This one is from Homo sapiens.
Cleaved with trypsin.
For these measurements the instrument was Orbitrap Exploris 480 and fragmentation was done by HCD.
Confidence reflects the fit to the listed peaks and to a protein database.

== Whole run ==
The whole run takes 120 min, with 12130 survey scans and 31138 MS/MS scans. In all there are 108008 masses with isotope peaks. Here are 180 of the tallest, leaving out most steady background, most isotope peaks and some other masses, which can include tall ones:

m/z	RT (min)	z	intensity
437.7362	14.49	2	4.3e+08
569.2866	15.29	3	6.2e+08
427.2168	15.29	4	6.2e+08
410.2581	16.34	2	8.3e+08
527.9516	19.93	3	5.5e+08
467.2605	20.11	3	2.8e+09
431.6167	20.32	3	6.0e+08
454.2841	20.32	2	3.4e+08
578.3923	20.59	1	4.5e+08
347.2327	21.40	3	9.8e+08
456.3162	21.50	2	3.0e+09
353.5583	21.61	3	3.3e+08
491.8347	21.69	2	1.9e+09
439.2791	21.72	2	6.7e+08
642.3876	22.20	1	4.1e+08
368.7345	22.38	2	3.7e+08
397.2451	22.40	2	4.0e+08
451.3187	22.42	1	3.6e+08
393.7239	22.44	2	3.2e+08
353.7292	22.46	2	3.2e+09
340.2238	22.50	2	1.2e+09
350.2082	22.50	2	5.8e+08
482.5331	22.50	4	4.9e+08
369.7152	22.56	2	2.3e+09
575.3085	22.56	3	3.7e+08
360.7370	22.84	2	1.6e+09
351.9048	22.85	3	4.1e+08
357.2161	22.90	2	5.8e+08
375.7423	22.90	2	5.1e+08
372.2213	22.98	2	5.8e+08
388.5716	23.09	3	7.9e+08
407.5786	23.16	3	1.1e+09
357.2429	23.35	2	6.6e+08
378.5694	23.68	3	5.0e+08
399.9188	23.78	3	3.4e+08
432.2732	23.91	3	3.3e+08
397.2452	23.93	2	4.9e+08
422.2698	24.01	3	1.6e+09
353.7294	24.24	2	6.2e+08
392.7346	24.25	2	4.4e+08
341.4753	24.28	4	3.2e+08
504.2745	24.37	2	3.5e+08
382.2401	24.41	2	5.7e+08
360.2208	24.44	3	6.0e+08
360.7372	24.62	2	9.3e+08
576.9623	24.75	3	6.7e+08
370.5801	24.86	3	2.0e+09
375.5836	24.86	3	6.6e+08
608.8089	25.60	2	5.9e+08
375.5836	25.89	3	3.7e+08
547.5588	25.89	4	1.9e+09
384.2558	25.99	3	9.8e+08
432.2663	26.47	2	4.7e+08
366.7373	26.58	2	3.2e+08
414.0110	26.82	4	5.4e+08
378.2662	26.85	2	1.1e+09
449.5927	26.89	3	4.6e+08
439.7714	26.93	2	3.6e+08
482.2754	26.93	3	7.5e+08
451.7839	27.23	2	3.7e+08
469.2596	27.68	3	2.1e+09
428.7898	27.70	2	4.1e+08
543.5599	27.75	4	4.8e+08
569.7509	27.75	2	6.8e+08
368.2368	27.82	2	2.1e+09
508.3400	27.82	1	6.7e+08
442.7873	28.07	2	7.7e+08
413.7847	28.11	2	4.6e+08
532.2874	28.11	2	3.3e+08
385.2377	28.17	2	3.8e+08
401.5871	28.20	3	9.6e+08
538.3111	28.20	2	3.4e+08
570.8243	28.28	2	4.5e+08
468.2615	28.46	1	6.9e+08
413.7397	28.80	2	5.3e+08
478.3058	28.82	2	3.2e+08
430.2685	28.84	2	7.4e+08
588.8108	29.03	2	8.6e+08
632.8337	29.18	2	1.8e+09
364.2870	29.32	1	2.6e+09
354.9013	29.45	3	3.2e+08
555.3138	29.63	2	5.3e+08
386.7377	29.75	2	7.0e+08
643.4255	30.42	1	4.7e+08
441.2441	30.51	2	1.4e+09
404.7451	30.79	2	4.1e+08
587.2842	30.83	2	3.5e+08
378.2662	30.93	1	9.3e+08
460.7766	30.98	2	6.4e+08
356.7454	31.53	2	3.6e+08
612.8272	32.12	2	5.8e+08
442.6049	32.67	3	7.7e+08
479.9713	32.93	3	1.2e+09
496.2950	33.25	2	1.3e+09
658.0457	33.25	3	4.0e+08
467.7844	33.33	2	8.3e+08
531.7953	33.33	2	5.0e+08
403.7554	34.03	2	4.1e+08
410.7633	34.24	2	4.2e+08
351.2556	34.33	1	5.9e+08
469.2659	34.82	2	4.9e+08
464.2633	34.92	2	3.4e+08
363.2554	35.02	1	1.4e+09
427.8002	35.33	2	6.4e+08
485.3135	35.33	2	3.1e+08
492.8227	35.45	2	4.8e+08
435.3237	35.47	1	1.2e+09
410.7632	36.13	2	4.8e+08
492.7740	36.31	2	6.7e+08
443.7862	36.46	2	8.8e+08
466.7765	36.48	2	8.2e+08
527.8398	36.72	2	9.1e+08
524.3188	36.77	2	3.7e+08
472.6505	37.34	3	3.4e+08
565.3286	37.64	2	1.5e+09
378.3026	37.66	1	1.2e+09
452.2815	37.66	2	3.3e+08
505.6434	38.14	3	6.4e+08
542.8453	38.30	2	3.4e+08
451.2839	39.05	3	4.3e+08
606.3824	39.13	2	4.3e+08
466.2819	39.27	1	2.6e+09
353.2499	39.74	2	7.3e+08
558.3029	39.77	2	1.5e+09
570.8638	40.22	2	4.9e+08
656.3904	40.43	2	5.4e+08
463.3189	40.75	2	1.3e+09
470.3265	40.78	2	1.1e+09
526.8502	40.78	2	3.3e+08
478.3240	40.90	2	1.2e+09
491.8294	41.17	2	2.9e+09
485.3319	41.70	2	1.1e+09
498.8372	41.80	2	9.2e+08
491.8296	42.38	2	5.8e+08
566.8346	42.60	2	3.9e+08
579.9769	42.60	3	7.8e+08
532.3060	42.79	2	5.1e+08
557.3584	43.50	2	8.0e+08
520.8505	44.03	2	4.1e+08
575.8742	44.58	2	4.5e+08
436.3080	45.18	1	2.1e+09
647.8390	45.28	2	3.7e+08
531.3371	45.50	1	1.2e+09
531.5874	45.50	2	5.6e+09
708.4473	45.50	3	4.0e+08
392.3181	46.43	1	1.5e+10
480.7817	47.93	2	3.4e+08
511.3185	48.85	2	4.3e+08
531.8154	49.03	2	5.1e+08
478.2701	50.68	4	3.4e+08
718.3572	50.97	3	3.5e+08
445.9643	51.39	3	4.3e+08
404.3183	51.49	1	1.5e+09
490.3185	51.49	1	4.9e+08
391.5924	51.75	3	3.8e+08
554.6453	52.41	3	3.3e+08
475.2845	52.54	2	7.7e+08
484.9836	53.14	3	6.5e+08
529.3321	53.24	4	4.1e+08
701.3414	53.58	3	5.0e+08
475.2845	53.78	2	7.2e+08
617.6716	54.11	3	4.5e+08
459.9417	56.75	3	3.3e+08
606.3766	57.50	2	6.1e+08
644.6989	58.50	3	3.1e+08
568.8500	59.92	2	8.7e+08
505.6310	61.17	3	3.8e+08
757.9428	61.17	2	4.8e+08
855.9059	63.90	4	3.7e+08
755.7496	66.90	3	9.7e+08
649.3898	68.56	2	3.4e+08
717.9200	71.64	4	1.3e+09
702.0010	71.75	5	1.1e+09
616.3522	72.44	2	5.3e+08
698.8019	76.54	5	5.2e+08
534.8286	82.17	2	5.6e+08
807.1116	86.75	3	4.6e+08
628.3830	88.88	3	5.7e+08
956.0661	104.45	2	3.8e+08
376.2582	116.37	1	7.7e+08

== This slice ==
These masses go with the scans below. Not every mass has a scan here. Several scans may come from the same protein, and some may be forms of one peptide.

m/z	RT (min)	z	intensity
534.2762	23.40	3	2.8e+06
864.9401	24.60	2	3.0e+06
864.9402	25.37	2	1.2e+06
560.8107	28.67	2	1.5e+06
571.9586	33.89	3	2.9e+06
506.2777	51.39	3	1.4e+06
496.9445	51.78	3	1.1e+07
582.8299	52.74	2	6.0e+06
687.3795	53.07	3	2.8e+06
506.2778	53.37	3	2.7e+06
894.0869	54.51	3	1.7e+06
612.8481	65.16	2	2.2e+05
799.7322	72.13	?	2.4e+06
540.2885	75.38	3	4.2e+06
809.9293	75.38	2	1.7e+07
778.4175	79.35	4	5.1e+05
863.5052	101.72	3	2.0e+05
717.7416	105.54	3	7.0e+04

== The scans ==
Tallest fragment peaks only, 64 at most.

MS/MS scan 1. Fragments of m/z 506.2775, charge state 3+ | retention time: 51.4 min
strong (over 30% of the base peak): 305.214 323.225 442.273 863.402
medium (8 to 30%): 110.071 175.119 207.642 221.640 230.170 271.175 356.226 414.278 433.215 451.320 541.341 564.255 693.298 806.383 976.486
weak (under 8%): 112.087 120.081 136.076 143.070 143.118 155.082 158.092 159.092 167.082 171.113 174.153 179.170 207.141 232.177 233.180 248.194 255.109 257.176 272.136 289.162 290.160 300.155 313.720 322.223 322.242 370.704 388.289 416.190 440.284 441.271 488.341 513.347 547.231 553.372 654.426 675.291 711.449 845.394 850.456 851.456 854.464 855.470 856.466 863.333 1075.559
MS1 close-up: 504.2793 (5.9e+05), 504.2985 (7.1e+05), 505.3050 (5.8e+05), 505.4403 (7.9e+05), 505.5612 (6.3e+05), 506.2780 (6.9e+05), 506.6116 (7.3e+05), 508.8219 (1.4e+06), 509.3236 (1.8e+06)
First choice: (tmtpro)-HVIGLQ(deam)MGSNR, very high, 99%
Peak identities: 442.273 b1, 305.214 tag ion, 863.402 y8, 221.640 b1^2, 541.341 b2, 564.255 y5, 693.298 y6, 175.119 y1, 414.278 a1, 110.071 immonium H, 433.215 y4, 976.486 y9, 271.175 b2^2, 356.226 b4^2, 806.383 y7, 513.347 a2, 416.190 y4-NH3, 711.449 b4, 675.291 y6-H2O, 143.118 internal IG-CO, 547.231 y5-NH3, 300.155 internal GLQ(deam), 272.136 y2-NH3, 112.087 immonium R-NH3, 171.113 internal IG, 1075.559 y10, 158.092 y1-NH3, 289.162 y2, 845.394 y8-H2O, 654.426 b3

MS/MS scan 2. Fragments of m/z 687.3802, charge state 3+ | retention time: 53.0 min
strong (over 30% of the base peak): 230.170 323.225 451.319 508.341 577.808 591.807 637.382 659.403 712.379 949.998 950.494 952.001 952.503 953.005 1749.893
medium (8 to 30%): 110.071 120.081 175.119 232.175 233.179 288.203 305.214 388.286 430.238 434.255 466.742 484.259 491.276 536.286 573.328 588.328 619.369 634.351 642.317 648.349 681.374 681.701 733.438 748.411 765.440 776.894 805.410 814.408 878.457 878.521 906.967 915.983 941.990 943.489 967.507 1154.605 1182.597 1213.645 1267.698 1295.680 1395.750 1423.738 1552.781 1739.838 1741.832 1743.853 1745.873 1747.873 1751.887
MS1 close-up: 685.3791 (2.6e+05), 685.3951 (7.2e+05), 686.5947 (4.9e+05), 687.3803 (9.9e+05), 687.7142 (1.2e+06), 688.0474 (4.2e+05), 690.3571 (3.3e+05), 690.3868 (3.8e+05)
First choice: (tmtpro)-REFTESQLQEGK(tmtpro), very high, 99%
Peak identities: 950.494 b5-NH3, 591.807 b7^2, 508.341 y2, 637.382 y3, 451.319 y1, 712.379 b9^2, 1267.698 a8, 305.214 tag ion, 765.440 y4, 648.349 b8^2, 681.701 parent-NH3^3, 776.894 b10^2, 967.507 b5, 748.411 y4-NH3, 1182.597 b7, 1295.680 b8, 484.259 b5^2, 1552.781 b10, 1154.605 a7, 1395.750 a9, 681.374 parent-H2O^3, 619.369 y3-H2O, 1423.738 b9, 878.521 y5, 573.328 b2-NH3, 120.081 immonium F, 805.410 b11^2

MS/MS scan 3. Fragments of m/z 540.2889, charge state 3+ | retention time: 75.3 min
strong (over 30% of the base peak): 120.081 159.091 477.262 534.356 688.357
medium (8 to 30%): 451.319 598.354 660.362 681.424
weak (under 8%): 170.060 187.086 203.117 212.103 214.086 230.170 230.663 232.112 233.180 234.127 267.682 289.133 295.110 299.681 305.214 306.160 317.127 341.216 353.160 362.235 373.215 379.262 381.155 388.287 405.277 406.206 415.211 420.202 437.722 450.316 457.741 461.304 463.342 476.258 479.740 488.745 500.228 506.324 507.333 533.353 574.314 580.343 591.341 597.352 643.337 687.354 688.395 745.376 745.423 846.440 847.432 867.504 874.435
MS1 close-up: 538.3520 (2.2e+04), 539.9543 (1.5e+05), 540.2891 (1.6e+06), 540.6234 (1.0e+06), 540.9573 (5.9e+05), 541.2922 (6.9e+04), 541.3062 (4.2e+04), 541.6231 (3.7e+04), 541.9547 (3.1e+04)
First choice: (tmtpro)-GDPNWFM(ox)K(tmtpro), very high, 99%
Peak identities: 159.091 immonium W, 688.357 b4, 477.262 b2, 120.081 immonium F, 534.356 y2-CH4SO, 451.319 y1, 598.354 y2, 681.424 y3-CH4SO, 660.362 a4, 305.214 tag ion, 745.423 y3, 267.682 y2-CH4SO^2, 846.440 a5, 874.435 b5, 212.103 internal PN, 574.314 b3, 362.235 b1, 341.216 y3-CH4SO^2, 299.681 y2^2, 867.504 y4-CH4SO, 373.215 y3^2, 457.741 y4-NH3^2, 580.343 y2-H2O, 295.110 internal FM(ox)

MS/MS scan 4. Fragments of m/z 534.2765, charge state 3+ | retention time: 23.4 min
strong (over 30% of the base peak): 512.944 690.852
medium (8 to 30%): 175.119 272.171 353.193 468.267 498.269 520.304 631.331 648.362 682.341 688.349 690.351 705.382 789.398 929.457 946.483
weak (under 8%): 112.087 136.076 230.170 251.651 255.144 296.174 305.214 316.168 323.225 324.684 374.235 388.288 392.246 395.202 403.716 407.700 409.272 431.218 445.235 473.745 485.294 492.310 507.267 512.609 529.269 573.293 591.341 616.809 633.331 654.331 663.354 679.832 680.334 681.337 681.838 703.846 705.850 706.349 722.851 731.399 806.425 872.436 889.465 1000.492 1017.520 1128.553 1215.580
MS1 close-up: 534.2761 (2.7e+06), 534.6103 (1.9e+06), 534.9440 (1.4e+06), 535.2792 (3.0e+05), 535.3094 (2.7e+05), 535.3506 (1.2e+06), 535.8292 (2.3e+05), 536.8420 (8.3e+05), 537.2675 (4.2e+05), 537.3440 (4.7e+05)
First choice: (tmtpro)-SQAGM(ox)TGYGRPR, very high, 99%
Peak identities: 512.944 parent-CH4SO^3, 688.349 y6-NH3, 648.362 b4, 520.304 b2, 272.171 y2, 353.193 y6^2, 789.398 y7-NH3, 175.119 y1, 468.267 y4-NH3, 705.382 y6, 631.331 b4-NH3, 946.483 y9-CH4SO, 806.425 y7, 136.076 immonium Y, 112.087 immonium R-NH3, 591.341 b3, 305.214 tag ion, 403.716 y7^2, 392.246 b1, 1017.520 y10-CH4SO, 324.684 y5^2, 889.465 y8-CH4SO, 731.399 b5-CH4SO, 255.144 y2-NH3, 485.294 y4, 395.202 y7-NH3^2, 492.310 a2, 316.168 y5-NH3^2

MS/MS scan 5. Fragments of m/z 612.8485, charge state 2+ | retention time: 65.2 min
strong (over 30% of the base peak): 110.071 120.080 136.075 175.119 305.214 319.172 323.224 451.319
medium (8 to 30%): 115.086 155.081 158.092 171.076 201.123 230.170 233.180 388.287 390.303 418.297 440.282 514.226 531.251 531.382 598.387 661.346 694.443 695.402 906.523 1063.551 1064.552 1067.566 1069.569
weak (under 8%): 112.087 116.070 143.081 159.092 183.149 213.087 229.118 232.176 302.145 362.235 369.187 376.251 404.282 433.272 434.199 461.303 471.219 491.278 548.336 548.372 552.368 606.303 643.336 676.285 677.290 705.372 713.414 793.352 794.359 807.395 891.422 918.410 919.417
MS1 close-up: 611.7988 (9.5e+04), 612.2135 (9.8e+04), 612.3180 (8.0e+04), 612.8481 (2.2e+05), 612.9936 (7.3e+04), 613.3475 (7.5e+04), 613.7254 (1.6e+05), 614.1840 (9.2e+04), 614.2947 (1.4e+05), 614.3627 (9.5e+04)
First choice: (tmtpro)-LLYPN(deam)SGR, very high, 99%
Peak identities: 319.172 y3, 305.214 tag ion, 175.119 y1, 136.075 immonium Y, 418.297 b1, 531.382 b2, 694.443 b3, 531.251 y5, 390.303 a1, 158.092 y1-NH3, 514.226 y5-NH3, 906.523 b5, 434.199 y4, 112.087 immonium R-NH3, 677.290 y6-NH3, 807.395 y7, 302.145 y3-NH3

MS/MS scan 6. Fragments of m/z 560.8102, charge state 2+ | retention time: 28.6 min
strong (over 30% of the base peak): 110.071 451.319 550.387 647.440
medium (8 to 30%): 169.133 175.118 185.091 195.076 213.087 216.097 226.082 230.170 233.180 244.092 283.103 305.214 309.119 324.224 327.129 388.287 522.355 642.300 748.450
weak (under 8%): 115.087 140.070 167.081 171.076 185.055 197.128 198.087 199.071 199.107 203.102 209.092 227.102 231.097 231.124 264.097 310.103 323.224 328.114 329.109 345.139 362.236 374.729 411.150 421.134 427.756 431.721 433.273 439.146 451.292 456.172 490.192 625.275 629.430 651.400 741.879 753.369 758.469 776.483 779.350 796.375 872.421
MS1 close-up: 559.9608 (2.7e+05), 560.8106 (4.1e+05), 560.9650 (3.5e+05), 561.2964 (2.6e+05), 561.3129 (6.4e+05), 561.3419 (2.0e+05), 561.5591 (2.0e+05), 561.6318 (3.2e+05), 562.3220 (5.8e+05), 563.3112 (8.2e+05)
First choice: ETNEPVK(tmtpro), very high, 99%
Peak identities: 647.440 y3, 451.319 y1, 550.387 y2, 327.129 b3-H2O, 226.082 internal NE-H2O, 169.133 internal PV-CO, 213.087 b2-H2O, 244.092 internal NE, 216.097 internal TN, 305.214 tag ion, 231.097 b2, 758.469 y4-H2O, 345.139 b3, 227.102 internal EP, 199.107 internal EP-CO, 456.172 b4-H2O, 776.483 y4, 203.102 a2, 197.128 internal PV, 198.087 internal TN-H2O, 209.092 internal EP-H2O, 629.430 y3-H2O, 328.114 b3-NH3

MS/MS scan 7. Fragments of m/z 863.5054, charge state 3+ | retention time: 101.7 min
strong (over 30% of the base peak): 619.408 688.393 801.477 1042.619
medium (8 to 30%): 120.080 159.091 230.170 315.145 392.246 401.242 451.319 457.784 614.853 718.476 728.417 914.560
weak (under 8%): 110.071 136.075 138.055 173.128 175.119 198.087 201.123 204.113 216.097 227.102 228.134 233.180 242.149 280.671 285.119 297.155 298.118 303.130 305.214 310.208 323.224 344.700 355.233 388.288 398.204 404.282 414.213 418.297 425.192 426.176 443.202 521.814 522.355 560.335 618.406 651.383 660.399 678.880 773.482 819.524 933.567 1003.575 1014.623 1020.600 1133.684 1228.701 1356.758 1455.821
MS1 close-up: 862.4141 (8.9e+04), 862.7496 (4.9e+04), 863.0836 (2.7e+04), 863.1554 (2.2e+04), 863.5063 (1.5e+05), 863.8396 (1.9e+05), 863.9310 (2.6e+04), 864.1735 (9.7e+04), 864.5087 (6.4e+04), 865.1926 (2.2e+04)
First choice: (tmtpro)-SPAQILQWQVLSNTVPAK(tmtpro), very high, 99%
Peak identities: 619.408 y3, 688.393 b4, 1042.619 b7, 801.477 b5, 914.560 b6, 451.319 y1, 159.091 immonium W, 718.476 y4, 315.145 internal QW, 392.246 b1, 305.214 tag ion, 522.355 y2, 242.149 internal QI, 1020.600 y7, 1228.701 b8, 560.335 b3, 1356.758 b9, 443.202 internal QWQ, 819.524 y5, 933.567 y6, 285.119 internal SNT-H2O, 310.208 y3^2, 297.155 internal PAQ, 1014.623 a7, 773.482 a5, 414.213 internal WQV, 1455.821 b10, 1133.684 y8, 198.087 internal NT-H2O, 228.134 internal QV, 216.097 internal NT, 303.130 internal SNT, 201.123 internal LS, 660.399 a4, 173.128 internal LS-CO, 355.233 internal QIL, 651.383 internal PAQILQ, 1003.575 y7-NH3

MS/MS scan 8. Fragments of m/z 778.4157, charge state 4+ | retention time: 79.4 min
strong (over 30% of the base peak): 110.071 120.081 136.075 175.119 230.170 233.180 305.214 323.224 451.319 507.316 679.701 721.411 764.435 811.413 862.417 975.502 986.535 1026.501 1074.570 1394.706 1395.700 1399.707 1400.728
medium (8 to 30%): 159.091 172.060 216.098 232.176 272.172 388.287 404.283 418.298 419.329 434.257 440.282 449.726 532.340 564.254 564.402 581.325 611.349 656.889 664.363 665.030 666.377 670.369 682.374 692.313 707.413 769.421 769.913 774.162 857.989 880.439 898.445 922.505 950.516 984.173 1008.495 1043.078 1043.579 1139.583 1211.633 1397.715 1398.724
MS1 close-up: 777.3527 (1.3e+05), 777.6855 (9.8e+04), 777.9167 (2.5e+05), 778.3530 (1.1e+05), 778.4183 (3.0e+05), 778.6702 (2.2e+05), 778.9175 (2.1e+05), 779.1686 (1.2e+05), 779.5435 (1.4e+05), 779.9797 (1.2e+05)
First choice: (tmtpro)-EFTESQLQE(me)GK(tmtpro)HVIGLQMGSNR, moderate, 70%; or other, very low, 30%
Peak identities: 975.502 y9, 862.417 y8, 110.071 immonium H, 305.214 tag ion, 811.413 b4, 175.119 y1, 120.081 immonium F, 1074.570 y10, 1026.501 b6, 679.701 b12^3, 986.535 y15^2, 682.374 b3, 922.505 y14^2, 898.445 b5, 581.325 b2, 434.257 b1, 1211.633 y11, 774.162 parent-NH3^4, 950.516 b11^2, 216.098 internal SQ, 664.363 b3-H2O, 1043.579 y16^2 isotope, 769.421 b15^3, 880.439 b5-H2O, 1139.583 b7, 564.254 y5, 692.313 y6, 1008.495 b6-H2O, 1043.078 y16^2

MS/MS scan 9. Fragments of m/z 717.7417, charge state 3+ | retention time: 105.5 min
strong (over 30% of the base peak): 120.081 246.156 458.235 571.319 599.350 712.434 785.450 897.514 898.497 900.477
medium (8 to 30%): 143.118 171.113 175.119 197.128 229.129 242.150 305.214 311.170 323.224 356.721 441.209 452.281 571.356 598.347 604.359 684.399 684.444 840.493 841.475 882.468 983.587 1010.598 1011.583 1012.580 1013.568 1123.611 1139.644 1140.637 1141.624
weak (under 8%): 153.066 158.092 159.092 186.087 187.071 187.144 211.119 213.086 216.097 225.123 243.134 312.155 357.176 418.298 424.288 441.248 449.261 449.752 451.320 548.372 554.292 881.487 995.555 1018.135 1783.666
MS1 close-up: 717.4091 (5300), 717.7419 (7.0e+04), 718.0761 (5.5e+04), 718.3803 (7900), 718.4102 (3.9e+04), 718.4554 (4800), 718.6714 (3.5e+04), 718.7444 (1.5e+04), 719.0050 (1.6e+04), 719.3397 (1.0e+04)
First choice: (tmtpro)-FFLQGIQ(deam)LNTILPDAR, low, 40%; or (tmtpro)-FFLQ(deam)GIQLNTILPDAR, very low, 30%; or (tmtpro)-FFLQGIQLN(deam)TILPDAR, very low, 25%
Peak identities for the first candidate: 599.350 b2, 246.156 y2, 712.434 b3, 897.514 b5, 571.319 y5, 458.235 y4, 785.450 y7, 120.081 immonium F, 684.399 y6, 452.281 b1, 1012.580 y9, 840.493 b4, 143.118 internal GI-CO, 441.209 y4-NH3, 1141.624 y10, 1010.598 b6, 305.214 tag ion, 175.119 y1, 882.468 y8-NH3, 571.356 a2, 242.150 internal LQ, 171.113 internal GI, 1123.611 y10-H2O, 229.129 y2-NH3, 684.444 a3, 1139.644 b7, 216.097 internal NT, 995.555 y9-NH3, 243.134 internal IQ(deam), 186.087 internal QG, 424.288 a1, 554.292 y5-NH3, 158.092 y1-NH3, 441.248 y8-H2O^2, 187.071 internal DA, 881.487 y8-H2O, 357.176 internal Q(deam)LN, 213.086 internal PD

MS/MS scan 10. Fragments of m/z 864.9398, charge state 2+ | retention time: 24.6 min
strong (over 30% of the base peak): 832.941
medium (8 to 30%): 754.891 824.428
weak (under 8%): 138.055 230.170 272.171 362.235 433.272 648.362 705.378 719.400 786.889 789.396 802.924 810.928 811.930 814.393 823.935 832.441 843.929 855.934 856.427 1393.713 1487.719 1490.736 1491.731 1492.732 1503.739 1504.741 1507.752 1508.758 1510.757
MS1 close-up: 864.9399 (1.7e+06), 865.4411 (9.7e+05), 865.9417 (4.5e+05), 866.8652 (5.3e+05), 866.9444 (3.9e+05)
Compared with scan 4, this peptide measures about 128.06 Da heavier. Recurring here: scan 4's y2 and y6. Shifted by that mass: that scan's b2 to 648.362 (b4 here), b3 to 719.400 (b5 here).
First choice: (tmtpro)-GASQAGM(ox)TGYGRPR, high, 90%
Peak identities: 832.941 parent-CH4SO^2, 856.427 parent-NH3^2, 272.171 y2, 855.934 parent-H2O^2, 789.396 y7-NH3, 705.378 y6, 648.362 b4, 433.272 b2, 1393.713 b12-CH4SO, 719.400 b5, 362.235 b1

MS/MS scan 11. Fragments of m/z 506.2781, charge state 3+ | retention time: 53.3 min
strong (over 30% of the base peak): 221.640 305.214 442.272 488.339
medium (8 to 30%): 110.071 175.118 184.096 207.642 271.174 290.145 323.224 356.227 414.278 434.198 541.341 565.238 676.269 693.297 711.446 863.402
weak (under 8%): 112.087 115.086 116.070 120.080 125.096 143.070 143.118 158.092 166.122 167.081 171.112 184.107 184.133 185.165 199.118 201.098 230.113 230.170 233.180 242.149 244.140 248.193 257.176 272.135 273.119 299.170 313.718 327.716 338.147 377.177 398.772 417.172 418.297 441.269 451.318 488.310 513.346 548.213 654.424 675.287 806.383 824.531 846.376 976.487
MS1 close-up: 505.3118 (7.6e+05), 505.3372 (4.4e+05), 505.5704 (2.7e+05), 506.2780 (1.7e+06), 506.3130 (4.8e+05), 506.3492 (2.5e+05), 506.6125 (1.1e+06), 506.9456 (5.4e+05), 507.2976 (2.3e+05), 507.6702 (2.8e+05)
The same precursor as scan 1, but 2 min later. A modification may sit on another residue here, which would move the fragments between the two sites. The peaks in common include scan 1's b3, b4, b4^2, y1, y6, y7, y8 and y9.
First choice: (tmtpro)-HVIGLQMGSN(deam)R, very high, 99%
Peak identities: 442.272 b1, 305.214 tag ion, 221.640 b1^2, 541.341 b2, 863.402 y8, 175.118 y1, 565.238 y5, 356.227 b4^2, 414.278 a1, 434.198 y4, 110.071 immonium H, 271.174 b2^2, 693.297 y6, 676.269 y6-NH3, 290.145 y2, 711.446 b4, 272.135 y2-H2O, 976.487 y9, 513.346 a2, 143.118 internal IG-CO, 158.092 y1-NH3, 654.424 b3, 846.376 y8-NH3, 806.383 y7, 273.119 y2-NH3, 171.112 internal IG, 417.172 y4-NH3, 377.177 y3, 299.170 internal GLQ, 824.531 b5, 338.147 y6-H2O^2, 112.087 immonium R-NH3, 327.716 b3^2, 242.149 internal LQ, 675.287 y6-H2O, 548.213 y5-NH3

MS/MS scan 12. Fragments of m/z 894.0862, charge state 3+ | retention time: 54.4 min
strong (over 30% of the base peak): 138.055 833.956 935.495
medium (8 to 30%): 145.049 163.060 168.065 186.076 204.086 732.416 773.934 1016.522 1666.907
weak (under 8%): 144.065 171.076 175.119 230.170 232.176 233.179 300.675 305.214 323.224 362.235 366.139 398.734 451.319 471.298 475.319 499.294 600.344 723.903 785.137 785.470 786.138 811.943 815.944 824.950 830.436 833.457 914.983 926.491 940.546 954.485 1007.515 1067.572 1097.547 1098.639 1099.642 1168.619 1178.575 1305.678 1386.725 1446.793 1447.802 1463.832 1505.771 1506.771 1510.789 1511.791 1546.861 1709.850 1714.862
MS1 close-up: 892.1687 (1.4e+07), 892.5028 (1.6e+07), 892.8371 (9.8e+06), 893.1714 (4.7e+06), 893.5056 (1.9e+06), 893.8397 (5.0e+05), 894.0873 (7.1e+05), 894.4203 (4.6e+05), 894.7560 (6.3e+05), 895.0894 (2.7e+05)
First choice: (tmtpro)-GHTLTLN(HexNAc2Hex5)FTR, high, 90%
Peak identities: 833.956 Y1^2, 138.055 ox HexNAc fragment, 935.495 Y2^2, 204.086 ox HexNAc, 168.065 ox HexNAc-2H2O, 1016.522 Y3^2, 1666.907 Y1, 186.076 ox HexNAc-H2O, 732.416 Y0^2, 1097.547 Y4^2, 362.235 b1, 144.065 ox HexNAc fragment, 175.119 y1, 499.294 b2, 366.139 ox HexHexNAc, 1463.832 Y0, 305.214 tag ion, 600.344 b3, 1178.575 Y5^2, 300.675 b3^2, 471.298 a2, 398.734 b5-H2O^2

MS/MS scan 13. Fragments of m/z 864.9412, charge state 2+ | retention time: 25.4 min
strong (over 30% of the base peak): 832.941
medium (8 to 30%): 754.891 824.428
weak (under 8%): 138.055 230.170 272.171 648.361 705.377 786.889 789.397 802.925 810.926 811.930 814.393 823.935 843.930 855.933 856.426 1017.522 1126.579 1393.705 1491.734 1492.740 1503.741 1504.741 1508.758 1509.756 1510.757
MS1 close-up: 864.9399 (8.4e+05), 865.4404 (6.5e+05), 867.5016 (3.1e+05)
The same precursor as scan 10. Recurring here: that scan's b4, y2 and y6.
First choice: (tmtpro)-GASQAGM(ox)TGYGRPR, low, 60%; or other, low, 40%
Peak identities: 832.941 parent-CH4SO^2, 856.426 parent-NH3^2, 272.171 y2, 855.933 parent-H2O^2, 789.397 y7-NH3, 705.377 y6, 648.361 b4, 1393.705 b12-CH4SO, 1017.522 y10-CH4SO

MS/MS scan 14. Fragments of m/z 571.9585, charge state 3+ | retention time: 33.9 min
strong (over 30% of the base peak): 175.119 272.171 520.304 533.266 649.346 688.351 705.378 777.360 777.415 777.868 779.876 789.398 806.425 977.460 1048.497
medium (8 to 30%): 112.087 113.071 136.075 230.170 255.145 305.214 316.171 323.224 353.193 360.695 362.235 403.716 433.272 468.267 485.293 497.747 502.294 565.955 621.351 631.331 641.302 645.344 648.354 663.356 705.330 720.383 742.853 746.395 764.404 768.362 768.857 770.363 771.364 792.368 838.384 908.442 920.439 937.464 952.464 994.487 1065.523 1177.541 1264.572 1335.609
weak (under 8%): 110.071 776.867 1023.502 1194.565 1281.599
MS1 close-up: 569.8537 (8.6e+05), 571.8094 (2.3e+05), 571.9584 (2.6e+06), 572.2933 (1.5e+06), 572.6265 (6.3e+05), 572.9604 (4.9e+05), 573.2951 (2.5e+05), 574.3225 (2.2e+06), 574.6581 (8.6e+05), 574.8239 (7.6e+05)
Against scan 10, this peptide measures about 15.01 Da lighter. The peaks in common include that scan's b1, b2, y2 and y6.
First choice: (tmtpro)-GASQ(deam)AGMTGYGRPR, very high, 99%
Peak identities: 649.346 b4, 789.398 y7-NH3, 688.351 y6-NH3, 272.171 y2, 977.460 y9-NH3, 806.425 y7, 533.266 y10^2, 175.119 y1, 520.304 b3, 705.378 y6, 1048.497 b9-H2O, 994.487 y9, 720.383 b5, 433.272 b2, 468.267 y4-NH3, 403.716 y7^2, 136.075 immonium Y, 631.331 b4-H2O, 1264.572 y12-NH3, 920.439 y8-NH3, 502.294 b3-H2O, 1065.523 y10, 621.351 a4, 112.087 immonium R-NH3, 648.354 y5, 255.145 y2-NH3, 316.171 y5-NH3^2, 1177.541 y11-NH3, 908.442 b7, 497.747 y9^2, 485.293 y4, 937.464 y8, 353.193 y6^2, 565.955 parent-H2O^3, 362.235 b1, 1335.609 y13-NH3, 305.214 tag ion, 641.302 y12^2, 1281.599 y12, 1194.565 y11

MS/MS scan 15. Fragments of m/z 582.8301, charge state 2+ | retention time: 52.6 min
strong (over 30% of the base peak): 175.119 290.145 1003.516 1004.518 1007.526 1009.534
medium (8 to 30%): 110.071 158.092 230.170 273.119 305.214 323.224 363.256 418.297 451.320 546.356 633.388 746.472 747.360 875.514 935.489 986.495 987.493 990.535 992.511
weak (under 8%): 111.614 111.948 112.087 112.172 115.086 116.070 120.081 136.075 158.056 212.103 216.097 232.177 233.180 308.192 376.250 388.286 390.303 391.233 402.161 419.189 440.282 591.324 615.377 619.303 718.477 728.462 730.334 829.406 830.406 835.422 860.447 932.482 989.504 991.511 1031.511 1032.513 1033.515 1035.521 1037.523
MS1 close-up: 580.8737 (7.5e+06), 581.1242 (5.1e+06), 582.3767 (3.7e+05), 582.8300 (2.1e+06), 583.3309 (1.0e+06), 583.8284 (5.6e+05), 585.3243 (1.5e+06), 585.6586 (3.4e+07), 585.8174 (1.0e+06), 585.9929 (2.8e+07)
First choice: (tmtpro)-IQSLEDR, very high, 99%
Peak identities: 175.119 y1, 290.145 y2, 418.297 b1, 633.388 b3, 305.214 tag ion, 875.514 b5, 158.092 y1-NH3, 546.356 b2, 747.360 y6, 990.535 b6, 746.472 b4, 273.119 y2-NH3, 112.087 immonium R-NH3, 619.303 y5, 390.303 a1, 615.377 b3-H2O, 730.334 y6-NH3, 419.189 y3, 402.161 y3-NH3, 728.462 b4-H2O, 718.477 a4

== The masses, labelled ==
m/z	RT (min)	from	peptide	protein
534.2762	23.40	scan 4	(tmtpro)-SQAGM(ox)TGYGRPR	TAGLN
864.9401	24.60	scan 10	(tmtpro)-GASQAGM(ox)TGYGRPR	TAGLN
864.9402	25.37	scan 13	(tmtpro)-GASQAGM(ox)TGYGRPR (uncertain)	TAGLN, if the peptide is right
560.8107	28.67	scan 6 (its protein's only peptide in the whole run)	ETNEPVK(tmtpro)	XRCC6 (rests on one peptide)
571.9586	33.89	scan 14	(tmtpro)-GASQ(deam)AGMTGYGRPR	TAGLN
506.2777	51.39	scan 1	(tmtpro)-HVIGLQ(deam)MGSNR	TAGLN
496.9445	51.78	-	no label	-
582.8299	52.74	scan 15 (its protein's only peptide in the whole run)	(tmtpro)-IQSLEDR	EMILIN2 (rests on one peptide)
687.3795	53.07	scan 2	(tmtpro)-REFTESQLQEGK(tmtpro)	TAGLN
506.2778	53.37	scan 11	(tmtpro)-HVIGLQMGSN(deam)R	TAGLN
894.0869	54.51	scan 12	(tmtpro)-GHTLTLN(HexNAc2Hex5)FTR	LAMP1
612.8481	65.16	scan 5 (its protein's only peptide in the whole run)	(tmtpro)-LLYPN(deam)SGR	CSF2RA (rests on one peptide)
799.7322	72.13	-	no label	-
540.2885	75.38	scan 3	(tmtpro)-GDPNWFM(ox)K(tmtpro)	TAGLN
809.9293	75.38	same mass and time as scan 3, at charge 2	(tmtpro)-GDPNWFM(ox)K(tmtpro)	TAGLN
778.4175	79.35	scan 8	(tmtpro)-EFTESQLQE(me)GK(tmtpro)HVIGLQMGSNR (uncertain)	TAGLN, if the peptide is right
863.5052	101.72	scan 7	(tmtpro)-SPAQILQWQVLSNTVPAK(tmtpro)	CSN3 of Bos taurus, a contaminant
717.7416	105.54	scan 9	(tmtpro)-FFLQGIQ(deam)LNTILPDAR (site uncertain)	LAMP1

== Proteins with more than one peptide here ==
- Scans 1, 2, 3, 4, 10, 11 and 14: 5 peptides of Transgelin (TAGLN, Q01995). These scans cover residues 147-154 and 161-197 of its 201 residues. Scans 8 and 13 may belong here too.
- Scans 9 and 12: 2 peptides of Lysosome-associated membrane glycoprotein 1 (LAMP1, P11279). These scans cover residues 97-106 and 299-314 of its 417 residues.